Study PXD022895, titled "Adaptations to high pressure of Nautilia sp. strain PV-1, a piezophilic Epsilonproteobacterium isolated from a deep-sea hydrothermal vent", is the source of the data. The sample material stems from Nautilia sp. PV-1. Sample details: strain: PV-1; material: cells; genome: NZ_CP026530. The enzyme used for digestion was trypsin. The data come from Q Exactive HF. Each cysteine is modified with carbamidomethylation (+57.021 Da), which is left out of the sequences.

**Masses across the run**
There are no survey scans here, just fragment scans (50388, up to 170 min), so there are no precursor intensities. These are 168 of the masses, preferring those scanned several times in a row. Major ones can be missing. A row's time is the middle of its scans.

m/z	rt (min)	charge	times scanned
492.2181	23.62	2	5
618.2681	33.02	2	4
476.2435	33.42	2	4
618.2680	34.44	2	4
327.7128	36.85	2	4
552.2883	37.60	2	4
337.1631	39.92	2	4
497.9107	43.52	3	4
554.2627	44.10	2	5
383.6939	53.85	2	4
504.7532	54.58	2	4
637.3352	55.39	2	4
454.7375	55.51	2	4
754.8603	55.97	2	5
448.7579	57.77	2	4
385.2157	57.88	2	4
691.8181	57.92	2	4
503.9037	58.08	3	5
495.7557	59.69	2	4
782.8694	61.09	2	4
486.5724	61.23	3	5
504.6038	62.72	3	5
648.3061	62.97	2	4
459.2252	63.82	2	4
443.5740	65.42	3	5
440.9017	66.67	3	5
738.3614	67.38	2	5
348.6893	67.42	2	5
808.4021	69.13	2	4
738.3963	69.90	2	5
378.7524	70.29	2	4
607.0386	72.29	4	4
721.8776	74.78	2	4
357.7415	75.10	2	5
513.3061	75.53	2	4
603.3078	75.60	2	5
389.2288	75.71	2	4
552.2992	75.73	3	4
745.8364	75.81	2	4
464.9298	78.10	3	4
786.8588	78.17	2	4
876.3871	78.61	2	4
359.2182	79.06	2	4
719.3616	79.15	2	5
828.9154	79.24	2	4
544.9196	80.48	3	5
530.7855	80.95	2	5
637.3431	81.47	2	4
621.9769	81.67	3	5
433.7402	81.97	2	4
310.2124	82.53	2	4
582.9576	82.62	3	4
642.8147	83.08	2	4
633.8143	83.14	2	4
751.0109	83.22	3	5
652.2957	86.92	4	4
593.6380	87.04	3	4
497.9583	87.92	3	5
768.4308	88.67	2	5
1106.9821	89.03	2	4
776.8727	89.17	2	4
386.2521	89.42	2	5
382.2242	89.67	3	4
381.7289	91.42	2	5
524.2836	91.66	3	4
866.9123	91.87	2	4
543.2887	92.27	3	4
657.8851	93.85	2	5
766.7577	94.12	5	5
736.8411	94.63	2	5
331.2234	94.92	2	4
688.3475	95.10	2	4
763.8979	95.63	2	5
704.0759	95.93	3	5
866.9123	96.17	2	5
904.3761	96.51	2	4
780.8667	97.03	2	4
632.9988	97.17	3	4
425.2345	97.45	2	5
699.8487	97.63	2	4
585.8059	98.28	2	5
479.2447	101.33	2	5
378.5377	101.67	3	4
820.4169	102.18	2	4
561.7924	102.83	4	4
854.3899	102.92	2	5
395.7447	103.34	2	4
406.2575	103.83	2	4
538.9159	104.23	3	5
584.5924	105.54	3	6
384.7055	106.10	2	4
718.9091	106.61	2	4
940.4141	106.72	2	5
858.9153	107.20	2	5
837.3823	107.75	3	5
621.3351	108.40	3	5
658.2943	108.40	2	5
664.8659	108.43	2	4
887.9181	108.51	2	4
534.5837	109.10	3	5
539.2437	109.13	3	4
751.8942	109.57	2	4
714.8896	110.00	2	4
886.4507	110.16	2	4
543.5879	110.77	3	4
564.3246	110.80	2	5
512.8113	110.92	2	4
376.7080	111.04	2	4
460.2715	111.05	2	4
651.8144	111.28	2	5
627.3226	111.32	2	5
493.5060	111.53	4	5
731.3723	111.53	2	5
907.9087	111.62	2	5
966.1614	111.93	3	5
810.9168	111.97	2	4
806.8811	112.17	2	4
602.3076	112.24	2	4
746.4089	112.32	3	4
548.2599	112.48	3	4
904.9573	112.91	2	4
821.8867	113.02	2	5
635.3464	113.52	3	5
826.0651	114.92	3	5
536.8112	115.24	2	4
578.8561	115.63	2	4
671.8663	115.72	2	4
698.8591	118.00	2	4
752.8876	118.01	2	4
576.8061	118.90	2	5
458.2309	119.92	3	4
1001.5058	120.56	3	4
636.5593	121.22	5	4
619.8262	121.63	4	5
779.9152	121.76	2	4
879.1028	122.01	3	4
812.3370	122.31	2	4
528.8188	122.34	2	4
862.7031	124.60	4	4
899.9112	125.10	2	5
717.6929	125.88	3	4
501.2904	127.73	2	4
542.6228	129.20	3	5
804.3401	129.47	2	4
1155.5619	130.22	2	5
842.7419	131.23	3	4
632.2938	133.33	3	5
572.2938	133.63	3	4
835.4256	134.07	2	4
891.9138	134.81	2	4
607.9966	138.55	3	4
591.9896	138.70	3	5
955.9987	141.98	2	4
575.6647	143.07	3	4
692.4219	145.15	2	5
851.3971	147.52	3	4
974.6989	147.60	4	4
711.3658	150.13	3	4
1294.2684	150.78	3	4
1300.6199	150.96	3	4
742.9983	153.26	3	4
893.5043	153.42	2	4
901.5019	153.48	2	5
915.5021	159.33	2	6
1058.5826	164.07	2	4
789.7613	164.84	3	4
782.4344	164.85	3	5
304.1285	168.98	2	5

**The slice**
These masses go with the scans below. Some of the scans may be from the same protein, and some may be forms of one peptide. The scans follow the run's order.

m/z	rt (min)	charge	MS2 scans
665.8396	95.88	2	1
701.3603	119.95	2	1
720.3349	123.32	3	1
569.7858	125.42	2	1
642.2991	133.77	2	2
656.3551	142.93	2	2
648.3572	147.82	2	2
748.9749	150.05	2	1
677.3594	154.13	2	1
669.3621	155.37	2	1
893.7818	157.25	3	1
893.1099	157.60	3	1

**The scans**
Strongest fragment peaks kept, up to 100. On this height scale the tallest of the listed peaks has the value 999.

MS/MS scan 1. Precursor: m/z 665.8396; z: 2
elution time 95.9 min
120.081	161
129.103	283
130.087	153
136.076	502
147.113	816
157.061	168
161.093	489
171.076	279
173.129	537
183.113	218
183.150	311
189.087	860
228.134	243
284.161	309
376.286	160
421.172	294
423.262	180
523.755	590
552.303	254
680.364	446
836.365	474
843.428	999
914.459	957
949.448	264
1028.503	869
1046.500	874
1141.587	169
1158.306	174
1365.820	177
Candidate: TSLNAYQEYIK selected as M+1
Reliability: 99%
Other candidates: nothing close
From: DNA recombination protein RmuC family protein (NAMH_0370, B9L835, Nautilia profundicola)
Fragment annotation:
843.43 → y6
914.46 → y7
1028.50 → y8
189.09 → b2
147.11 → y1
136.08 → imm(Y)
161.09 → a2
680.36 → y5
284.16 → b3-H2O
421.17 → internal YQE
129.10 → y1-H2O
171.08 → b2-H2O
552.30 → y4
228.13 → internal LN
423.26 → y3
1141.59 → y9
130.09 → y1-NH3

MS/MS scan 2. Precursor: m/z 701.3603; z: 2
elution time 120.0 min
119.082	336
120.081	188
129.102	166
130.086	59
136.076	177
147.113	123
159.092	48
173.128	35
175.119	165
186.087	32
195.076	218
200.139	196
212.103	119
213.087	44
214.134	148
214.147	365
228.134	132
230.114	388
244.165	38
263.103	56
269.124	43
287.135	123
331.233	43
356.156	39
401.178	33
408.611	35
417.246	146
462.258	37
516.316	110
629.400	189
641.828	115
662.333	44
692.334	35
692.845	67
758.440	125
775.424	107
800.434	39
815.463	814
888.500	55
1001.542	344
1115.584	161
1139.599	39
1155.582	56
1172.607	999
Candidate: TQGNWGELVLER
Reliability: 99%
Other candidates: nothing close
From: DNA recombination protein RmuC family protein (NAMH_0370, B9L835, Nautilia profundicola)
Fragment annotation:
1172.61 → y10
815.46 → y7
230.11 → b2
1001.54 → y8
629.40 → y5
175.12 → y1
1115.58 → y9
417.25 → y3
758.44 → y6
287.14 → b3
212.10 → b2-H2O
641.83 → y11-H2O^2
516.32 → y4
692.85 → precursor-NH3^2
1155.58 → y10-NH3
159.09 → imm(W)
213.09 → b2-NH3
269.12 → b3-H2O
401.18 → b4
186.09 → internal QG

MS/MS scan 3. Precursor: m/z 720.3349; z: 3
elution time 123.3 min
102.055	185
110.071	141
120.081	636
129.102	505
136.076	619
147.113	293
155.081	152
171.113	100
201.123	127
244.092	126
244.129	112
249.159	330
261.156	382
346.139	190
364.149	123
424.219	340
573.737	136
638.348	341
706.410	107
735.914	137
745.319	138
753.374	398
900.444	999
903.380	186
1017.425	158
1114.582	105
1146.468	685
Candidate: YISHEDSANEIFDTLYNK
Reliability: 99%
Other candidates: nothing close
From: NADPH-dependent 7-cyano-7-deazaguanine reductase (queF, B9L738, Nautilia profundicola)
Fragment annotation:
900.44 → y7
1146.47 → b10
120.08 → imm(F)
136.08 → imm(Y)
129.10 → y1-H2O
753.37 → y6
261.16 → y2
638.35 → y5
424.22 → y3
249.16 → a2
147.11 → y1
346.14 → internal FDT-H2O
903.38 → b8
102.06 → imm(E)
1017.43 → b9
110.07 → imm(H)
745.32 → b6
573.74 → b10^2
201.12 → internal IS
244.09 → internal NE
364.15 → internal FDT
244.13 → y2-NH3

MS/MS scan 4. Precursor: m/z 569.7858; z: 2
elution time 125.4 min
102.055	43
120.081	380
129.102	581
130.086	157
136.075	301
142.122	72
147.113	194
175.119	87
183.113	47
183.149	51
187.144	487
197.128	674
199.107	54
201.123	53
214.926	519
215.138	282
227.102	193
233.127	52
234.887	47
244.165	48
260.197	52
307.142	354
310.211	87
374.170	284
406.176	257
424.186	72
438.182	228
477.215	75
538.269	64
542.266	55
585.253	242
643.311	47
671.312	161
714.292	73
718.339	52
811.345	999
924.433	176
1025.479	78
Candidate: ITLPEFMCK
Reliability: 99%
Other candidates: nothing close
From: NADPH-dependent 7-cyano-7-deazaguanine reductase (queF, B9L738, Nautilia profundicola)
Fragment annotation:
811.35 → y6
197.13 → b2-H2O
129.10 → y1-H2O
187.14 → a2
120.08 → imm(F)
307.14 → y2
374.17 → internal PEF
215.14 → b2
406.18 → y6^2
585.25 → y4
438.18 → y3
147.11 → y1
227.10 → internal PE
924.43 → y7
130.09 → y1-NH3
310.21 → b3-H2O
1025.48 → y8
714.29 → y5
199.11 → internal PE-CO
102.06 → imm(E)

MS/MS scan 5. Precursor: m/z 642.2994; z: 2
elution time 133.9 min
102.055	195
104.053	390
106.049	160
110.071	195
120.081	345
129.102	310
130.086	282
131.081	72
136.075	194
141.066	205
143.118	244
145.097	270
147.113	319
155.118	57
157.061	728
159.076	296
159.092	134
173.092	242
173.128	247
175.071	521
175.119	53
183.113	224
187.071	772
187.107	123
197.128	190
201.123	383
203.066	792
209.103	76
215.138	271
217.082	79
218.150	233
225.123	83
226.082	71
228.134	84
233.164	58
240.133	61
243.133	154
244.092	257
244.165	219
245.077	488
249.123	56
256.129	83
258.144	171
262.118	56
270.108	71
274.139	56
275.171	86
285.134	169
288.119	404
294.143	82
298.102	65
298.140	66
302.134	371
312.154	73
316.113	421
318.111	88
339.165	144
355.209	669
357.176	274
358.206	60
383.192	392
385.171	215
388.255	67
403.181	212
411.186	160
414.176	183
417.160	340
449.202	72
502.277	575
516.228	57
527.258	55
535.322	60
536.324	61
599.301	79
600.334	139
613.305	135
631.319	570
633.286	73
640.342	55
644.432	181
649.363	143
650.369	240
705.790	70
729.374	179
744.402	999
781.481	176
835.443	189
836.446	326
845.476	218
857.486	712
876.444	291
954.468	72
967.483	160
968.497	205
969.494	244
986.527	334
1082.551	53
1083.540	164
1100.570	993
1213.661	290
Candidate: GEMMWNFLQK
Reliability: 90%
Other candidates: nothing close
From: Large ribosomal subunit protein uL5 (rplE, B9L6M1, Nautilia profundicola)
Fragment annotation:
187.07 → b2
104.05 → imm(M)
120.08 → imm(F)
147.11 → y1
129.10 → y1-H2O
159.08 → a2
130.09 → y1-NH3
102.06 → imm(E)
835.44 → y6
258.14 → y2-NH3
649.36 → y5
159.09 → imm(W)
318.11 → b3
275.17 → y2
633.29 → precursor-H2O^2
388.26 → y3
535.32 → y4

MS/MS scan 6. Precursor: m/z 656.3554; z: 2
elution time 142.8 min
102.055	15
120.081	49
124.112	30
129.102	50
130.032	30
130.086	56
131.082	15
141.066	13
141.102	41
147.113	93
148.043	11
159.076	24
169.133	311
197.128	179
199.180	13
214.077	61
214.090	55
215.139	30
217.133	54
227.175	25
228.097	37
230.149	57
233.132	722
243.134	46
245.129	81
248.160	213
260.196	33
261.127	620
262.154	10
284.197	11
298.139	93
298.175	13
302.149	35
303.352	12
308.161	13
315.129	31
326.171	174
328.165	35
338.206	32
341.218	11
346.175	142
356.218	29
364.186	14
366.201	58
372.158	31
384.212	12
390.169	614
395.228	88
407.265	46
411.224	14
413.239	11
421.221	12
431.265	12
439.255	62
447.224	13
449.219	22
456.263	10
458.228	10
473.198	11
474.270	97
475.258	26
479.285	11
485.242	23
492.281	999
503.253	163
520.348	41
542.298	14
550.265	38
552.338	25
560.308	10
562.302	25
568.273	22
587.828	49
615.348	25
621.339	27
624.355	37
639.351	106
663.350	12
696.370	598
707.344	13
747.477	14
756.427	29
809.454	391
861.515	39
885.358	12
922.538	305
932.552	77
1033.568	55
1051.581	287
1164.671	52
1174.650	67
Candidate: M[+15.9949]LELIGFPFTK
Reliability: 99%
Other candidates: nothing close
From: Large ribosomal subunit protein uL5 (rplE, B9L6M1, Nautilia profundicola)
Fragment annotation:
492.28 → y4
233.13 → a2
261.13 → b2
390.17 → b3
696.37 → y6
809.45 → y7
922.54 → y8
1051.58 → y9
248.16 → y2
197.13 → b2-CH4SO
326.17 → b3-CH4SO
503.25 → b4
346.18 → internal PFT
639.35 → y5
474.27 → y4-H2O
147.11 → y1
395.23 → y3
245.13 → internal FP
439.26 → b4-CH4SO
230.15 → y2-H2O
130.09 → y1-NH3
1033.57 → y9-H2O
217.13 → internal FP-CO
1164.67 → y10
129.10 → y1-H2O
120.08 → imm(F)
243.13 → internal LE
624.36 → precursor-CH4SO^2
328.17 → internal PFT-H2O
302.15 → internal GFP
338.21 → internal LEL-H2O
372.16 → b3-H2O
215.14 → internal LE-CO
356.22 → internal LEL
756.43 → b7-CH4SO
621.34 → y5-H2O
475.26 → y4-NH3
227.18 → internal LI
552.34 → b5-CH4SO
485.24 → b4-H2O
449.22 → internal GFPF
102.06 → imm(E)
199.18 → internal LI-CO
431.27 → internal LIGF
284.20 → internal LIG
413.24 → internal ELIG

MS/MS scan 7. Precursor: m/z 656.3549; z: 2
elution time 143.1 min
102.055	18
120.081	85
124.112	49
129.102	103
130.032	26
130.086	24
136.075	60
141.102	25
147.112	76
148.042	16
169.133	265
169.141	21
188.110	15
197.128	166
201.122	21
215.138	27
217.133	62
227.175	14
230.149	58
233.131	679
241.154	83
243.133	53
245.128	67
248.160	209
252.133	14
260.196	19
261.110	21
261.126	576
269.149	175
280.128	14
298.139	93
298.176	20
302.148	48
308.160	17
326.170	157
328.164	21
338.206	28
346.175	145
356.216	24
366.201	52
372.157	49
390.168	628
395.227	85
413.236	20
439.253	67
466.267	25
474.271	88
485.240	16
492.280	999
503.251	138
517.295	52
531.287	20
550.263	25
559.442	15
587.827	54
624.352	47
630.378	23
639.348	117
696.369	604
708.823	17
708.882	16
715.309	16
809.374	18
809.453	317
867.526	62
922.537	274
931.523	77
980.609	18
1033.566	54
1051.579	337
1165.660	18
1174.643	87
The same precursor as scan 6 and at about the same time. The peaks in common include scan 6's y2, y3, y4, y5, y6, y7, y8 and y9.
Candidate: M[+15.9949]LELIGFPFTK
Reliability: 99%
Other candidates: nothing close
From: Large ribosomal subunit protein uL5 (rplE, B9L6M1, Nautilia profundicola)
Fragment annotation:
492.28 → y4
233.13 → a2
390.17 → b3
696.37 → y6
261.13 → b2
1051.58 → y9
809.45 → y7
922.54 → y8
248.16 → y2
197.13 → b2-CH4SO
326.17 → b3-CH4SO
346.18 → internal PFT
503.25 → b4
639.35 → y5
129.10 → y1-H2O
474.27 → y4-H2O
395.23 → y3
120.08 → imm(F)
147.11 → y1
245.13 → internal FP
439.25 → b4-CH4SO
217.13 → internal FP-CO
230.15 → y2-H2O
1033.57 → y9-H2O
243.13 → internal LE
372.16 → b3-H2O
302.15 → internal GFP
624.35 → precursor-CH4SO^2
338.21 → internal LEL-H2O
215.14 → internal LE-CO
130.09 → y1-NH3
356.22 → internal LEL
328.16 → internal PFT-H2O
413.24 → internal ELIG
102.06 → imm(E)
485.24 → b4-H2O
227.18 → internal LI

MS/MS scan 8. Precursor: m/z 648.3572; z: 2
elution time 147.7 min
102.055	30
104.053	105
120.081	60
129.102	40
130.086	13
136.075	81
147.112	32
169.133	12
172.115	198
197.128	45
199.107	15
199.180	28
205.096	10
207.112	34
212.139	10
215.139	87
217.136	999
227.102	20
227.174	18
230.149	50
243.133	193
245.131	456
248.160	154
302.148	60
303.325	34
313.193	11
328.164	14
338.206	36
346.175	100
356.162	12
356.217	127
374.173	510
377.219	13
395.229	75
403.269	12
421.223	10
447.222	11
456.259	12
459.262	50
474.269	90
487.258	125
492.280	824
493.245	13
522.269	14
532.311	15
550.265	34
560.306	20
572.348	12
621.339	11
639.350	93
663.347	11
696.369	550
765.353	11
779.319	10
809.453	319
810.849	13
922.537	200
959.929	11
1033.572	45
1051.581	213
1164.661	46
Against scan 7, this peptide measures about 16.00 Da lighter. Recurring here: that scan's y2, y3, y4, y5, y6, y7, y8 and y9. Shifted by that mass: that scan's b2 to 245.13, b3 to 374.17, b4 to 487.26.
Candidate: MLELIGFPFTK
Reliability: 99%
Other candidates: nothing close
From: Large ribosomal subunit protein uL5 (rplE, B9L6M1, Nautilia profundicola)
Fragment annotation:
217.14 → a2
492.28 → y4
696.37 → y6
374.17 → b3
245.13 → b2
809.45 → y7
1051.58 → y9
922.54 → y8
243.13 → internal LE
248.16 → y2
356.22 → internal LEL
487.26 → b4
104.05 → imm(M)
346.18 → a3
639.35 → y5
474.27 → y4-H2O
215.14 → internal LE-CO
395.23 → y3
302.15 → internal GFP
120.08 → imm(F)
459.26 → a4
230.15 → y2-H2O
1164.66 → y10
1033.57 → y9-H2O
129.10 → y1-H2O
338.21 → internal LEL-H2O
147.11 → y1
102.06 → imm(E)
199.18 → internal LI-CO
227.17 → internal LI
493.25 → internal FPFT
130.09 → y1-NH3
377.22 → y3-H2O
356.16 → b3-H2O
621.34 → y5-H2O
205.10 → internal GF

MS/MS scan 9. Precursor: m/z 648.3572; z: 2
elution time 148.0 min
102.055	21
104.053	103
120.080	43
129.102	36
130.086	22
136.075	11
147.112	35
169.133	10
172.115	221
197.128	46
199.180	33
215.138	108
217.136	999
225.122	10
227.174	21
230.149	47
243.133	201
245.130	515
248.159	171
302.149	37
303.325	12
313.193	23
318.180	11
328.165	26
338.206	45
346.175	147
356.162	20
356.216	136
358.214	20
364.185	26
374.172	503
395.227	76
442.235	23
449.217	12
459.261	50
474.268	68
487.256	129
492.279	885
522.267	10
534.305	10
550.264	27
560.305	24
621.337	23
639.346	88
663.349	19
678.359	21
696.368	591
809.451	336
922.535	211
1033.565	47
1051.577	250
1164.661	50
The same precursor as scan 8 and at about the same time. Shared peaks include scan 8's y3, y4, y5, y6, y7, y8, y9 and y10.
Candidate: MLELIGFPFTK
Reliability: 99%
Other candidates: nothing close
From: Large ribosomal subunit protein uL5 (rplE, B9L6M1, Nautilia profundicola)
Fragment annotation:
217.14 → a2
492.28 → y4
696.37 → y6
245.13 → b2
374.17 → b3
809.45 → y7
1051.58 → y9
922.54 → y8
243.13 → internal LE
248.16 → y2
346.18 → a3
356.22 → internal LEL
487.26 → b4
215.14 → internal LE-CO
104.05 → imm(M)
639.35 → y5
395.23 → y3
474.27 → y4-H2O
1164.66 → y10
459.26 → a4
1033.57 → y9-H2O
230.15 → y2-H2O
338.21 → internal LEL-H2O
120.08 → imm(F)
302.15 → internal GFP
129.10 → y1-H2O
147.11 → y1
199.18 → internal LI-CO
621.34 → y5-H2O
130.09 → y1-NH3
227.17 → internal LI
102.06 → imm(E)
678.36 → y6-H2O
356.16 → b3-H2O
449.22 → internal GFPF
318.18 → internal IGF
225.12 → internal LE-H2O

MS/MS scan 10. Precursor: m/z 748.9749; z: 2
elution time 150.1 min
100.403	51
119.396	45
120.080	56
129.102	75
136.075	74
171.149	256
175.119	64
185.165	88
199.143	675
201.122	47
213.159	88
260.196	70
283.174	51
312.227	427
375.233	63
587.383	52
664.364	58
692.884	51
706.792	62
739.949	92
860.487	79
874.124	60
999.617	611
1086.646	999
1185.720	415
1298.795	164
Candidate: VVLVSPTTLLVSLR
Reliability: 99%
Other candidates: nothing close
From: DNA recombination protein RmuC family protein (NAMH_0370, B9L835, Nautilia profundicola)
Fragment annotation:
1086.65 → y10
199.14 → b2
999.62 → y9
312.23 → b3
1185.72 → y11
171.15 → a2
1298.80 → y12
185.17 → internal VL-CO
213.16 → internal VL
175.12 → y1
375.23 → y3
587.38 → y5
201.12 → internal SL

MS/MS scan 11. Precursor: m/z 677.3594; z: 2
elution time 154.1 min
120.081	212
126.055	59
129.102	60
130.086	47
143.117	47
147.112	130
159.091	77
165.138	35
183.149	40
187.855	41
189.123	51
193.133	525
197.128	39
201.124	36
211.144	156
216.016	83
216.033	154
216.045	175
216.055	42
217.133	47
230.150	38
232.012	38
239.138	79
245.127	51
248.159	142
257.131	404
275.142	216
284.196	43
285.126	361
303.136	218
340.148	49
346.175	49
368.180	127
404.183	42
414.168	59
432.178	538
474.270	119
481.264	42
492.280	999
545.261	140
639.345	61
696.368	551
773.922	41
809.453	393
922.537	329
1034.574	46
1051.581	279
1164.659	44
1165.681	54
Compared with scan 6, the neutral mass is about 42.01 Da heavier. The peaks in common include scan 6's y2, y4, y5, y6, y7, y8, y9 and y10. Moved by the same mass: that scan's b2 to 303.14, b3 to 432.18, b4 to 545.26.
Candidate: [+42.0106]-M[+15.9949]LELIGFPFTK
Reliability: 90%
Other candidates: nothing close
From: Large ribosomal subunit protein uL5 (rplE, B9L6M1, Nautilia profundicola)
Fragment annotation:
492.28 → y4
696.37 → y6
432.18 → b3
809.45 → y7
285.13 → b2-H2O
922.54 → y8
1051.58 → y9
303.14 → b2
275.14 → a2
120.08 → imm(F)
248.16 → y2
545.26 → b4
147.11 → y1
368.18 → b3-CH4SO
474.27 → y4-H2O
239.14 → b2-CH4SO
639.35 → y5
129.10 → y1-H2O
414.17 → b3-H2O
245.13 → internal FP
346.18 → internal PFT
217.13 → internal FP-CO
130.09 → y1-NH3
1164.66 → y10
284.20 → internal LIG
404.18 → a3
481.26 → b4-CH4SO
230.15 → y2-H2O

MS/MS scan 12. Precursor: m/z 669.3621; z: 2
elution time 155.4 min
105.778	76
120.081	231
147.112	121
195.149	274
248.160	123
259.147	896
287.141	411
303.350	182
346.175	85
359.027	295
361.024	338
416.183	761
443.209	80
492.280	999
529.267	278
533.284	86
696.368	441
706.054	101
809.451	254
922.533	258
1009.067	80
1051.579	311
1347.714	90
Relative to scan 11, the neutral mass is about 15.99 Da lighter. Recurring here: that scan's y1, y2, y4, y6, y7, y8 and y9. Shifted by that mass: that scan's b2 to 287.14, b3 to 416.18, b4 to 529.27.
Candidate: [+42.0106]-MLELIGFPFTK
Reliability: 85%
Other candidates: nothing close
From: Large ribosomal subunit protein uL5 (rplE, B9L6M1, Nautilia profundicola)
Fragment annotation:
492.28 → y4
259.15 → a2
416.18 → b3
696.37 → y6
287.14 → b2
1051.58 → y9
529.27 → b4
922.53 → y8
809.45 → y7
120.08 → imm(F)
248.16 → y2
147.11 → y1
346.18 → internal PFT

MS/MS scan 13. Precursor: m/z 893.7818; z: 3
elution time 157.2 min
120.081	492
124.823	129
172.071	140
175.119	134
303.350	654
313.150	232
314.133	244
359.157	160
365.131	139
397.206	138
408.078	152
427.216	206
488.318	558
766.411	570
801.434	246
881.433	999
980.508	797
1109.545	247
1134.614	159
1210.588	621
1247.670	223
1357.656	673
Candidate: GNFNFGLTEQLVFTEVDYDSIIR selected as M+2
Reliability: 90%
Other candidates: nothing close
From: Large ribosomal subunit protein uL5 (rplE, B9L6M1, Nautilia profundicola)
Fragment annotation:
881.43 → y7
980.51 → y8
1357.66 → y11
1210.59 → y10
766.41 → y6
488.32 → y4
120.08 → imm(F)
1109.55 → y9
359.16 → internal TEQ
172.07 → b2
175.12 → y1

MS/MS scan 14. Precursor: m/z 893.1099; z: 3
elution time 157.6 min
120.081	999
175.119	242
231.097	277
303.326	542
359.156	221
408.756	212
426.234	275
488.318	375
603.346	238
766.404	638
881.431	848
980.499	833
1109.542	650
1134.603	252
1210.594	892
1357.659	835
Candidate: GNFNFGLTEQLVFTEVDYDSIIR
Reliability: 90%
Other candidates: nothing close
From: Large ribosomal subunit protein uL5 (rplE, B9L6M1, Nautilia profundicola)
Fragment annotation:
120.08 → imm(F)
1210.59 → y10
881.43 → y7
1357.66 → y11
980.50 → y8
1109.54 → y9
766.40 → y6
488.32 → y4
231.10 → internal TE
175.12 → y1
603.35 → y5
359.16 → internal TEQ

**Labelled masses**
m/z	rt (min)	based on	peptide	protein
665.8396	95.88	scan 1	TSLNAYQEYIK selected as M+1	DNA recombination protein RmuC family protein (B9L835)
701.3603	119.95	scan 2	TQGNWGELVLER	DNA recombination protein RmuC family protein (B9L835)
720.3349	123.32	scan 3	YISHEDSANEIFDTLYNK	queF
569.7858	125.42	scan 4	ITLPEFMCK	queF
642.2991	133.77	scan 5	GEMMWNFLQK	rplE
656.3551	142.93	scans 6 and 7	M[+15.9949]LELIGFPFTK	rplE
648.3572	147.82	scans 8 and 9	MLELIGFPFTK	rplE
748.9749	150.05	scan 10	VVLVSPTTLLVSLR	DNA recombination protein RmuC family protein (B9L835)
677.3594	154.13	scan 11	[+42.0106]-M[+15.9949]LELIGFPFTK	rplE
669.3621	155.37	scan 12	[+42.0106]-MLELIGFPFTK	rplE
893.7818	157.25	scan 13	GNFNFGLTEQLVFTEVDYDSIIR selected as M+2	rplE
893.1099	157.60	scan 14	GNFNFGLTEQLVFTEVDYDSIIR	rplE

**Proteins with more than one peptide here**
- Scans 1, 2 and 10: 3 peptides of DNA recombination protein RmuC family protein (NAMH_0370, B9L835, Nautilia profundicola). These scans cover residues 290-301, 348-358 and 425-438 of its 533 residues.
- Scans 3 and 4: 2 peptides of NADPH-dependent 7-cyano-7-deazaguanine reductase (queF, B9L738, Nautilia profundicola). These scans cover residues 34-42 and 81-98 of its 129 residues.
- Scans 5, 6, 7, 8, 9, 11, 12, 13 and 14: 3 peptides of Large ribosomal subunit protein uL5 (rplE, B9L6M1, Nautilia profundicola). These scans cover residues 93-102, 126-148 and 169-179 of its 181 residues.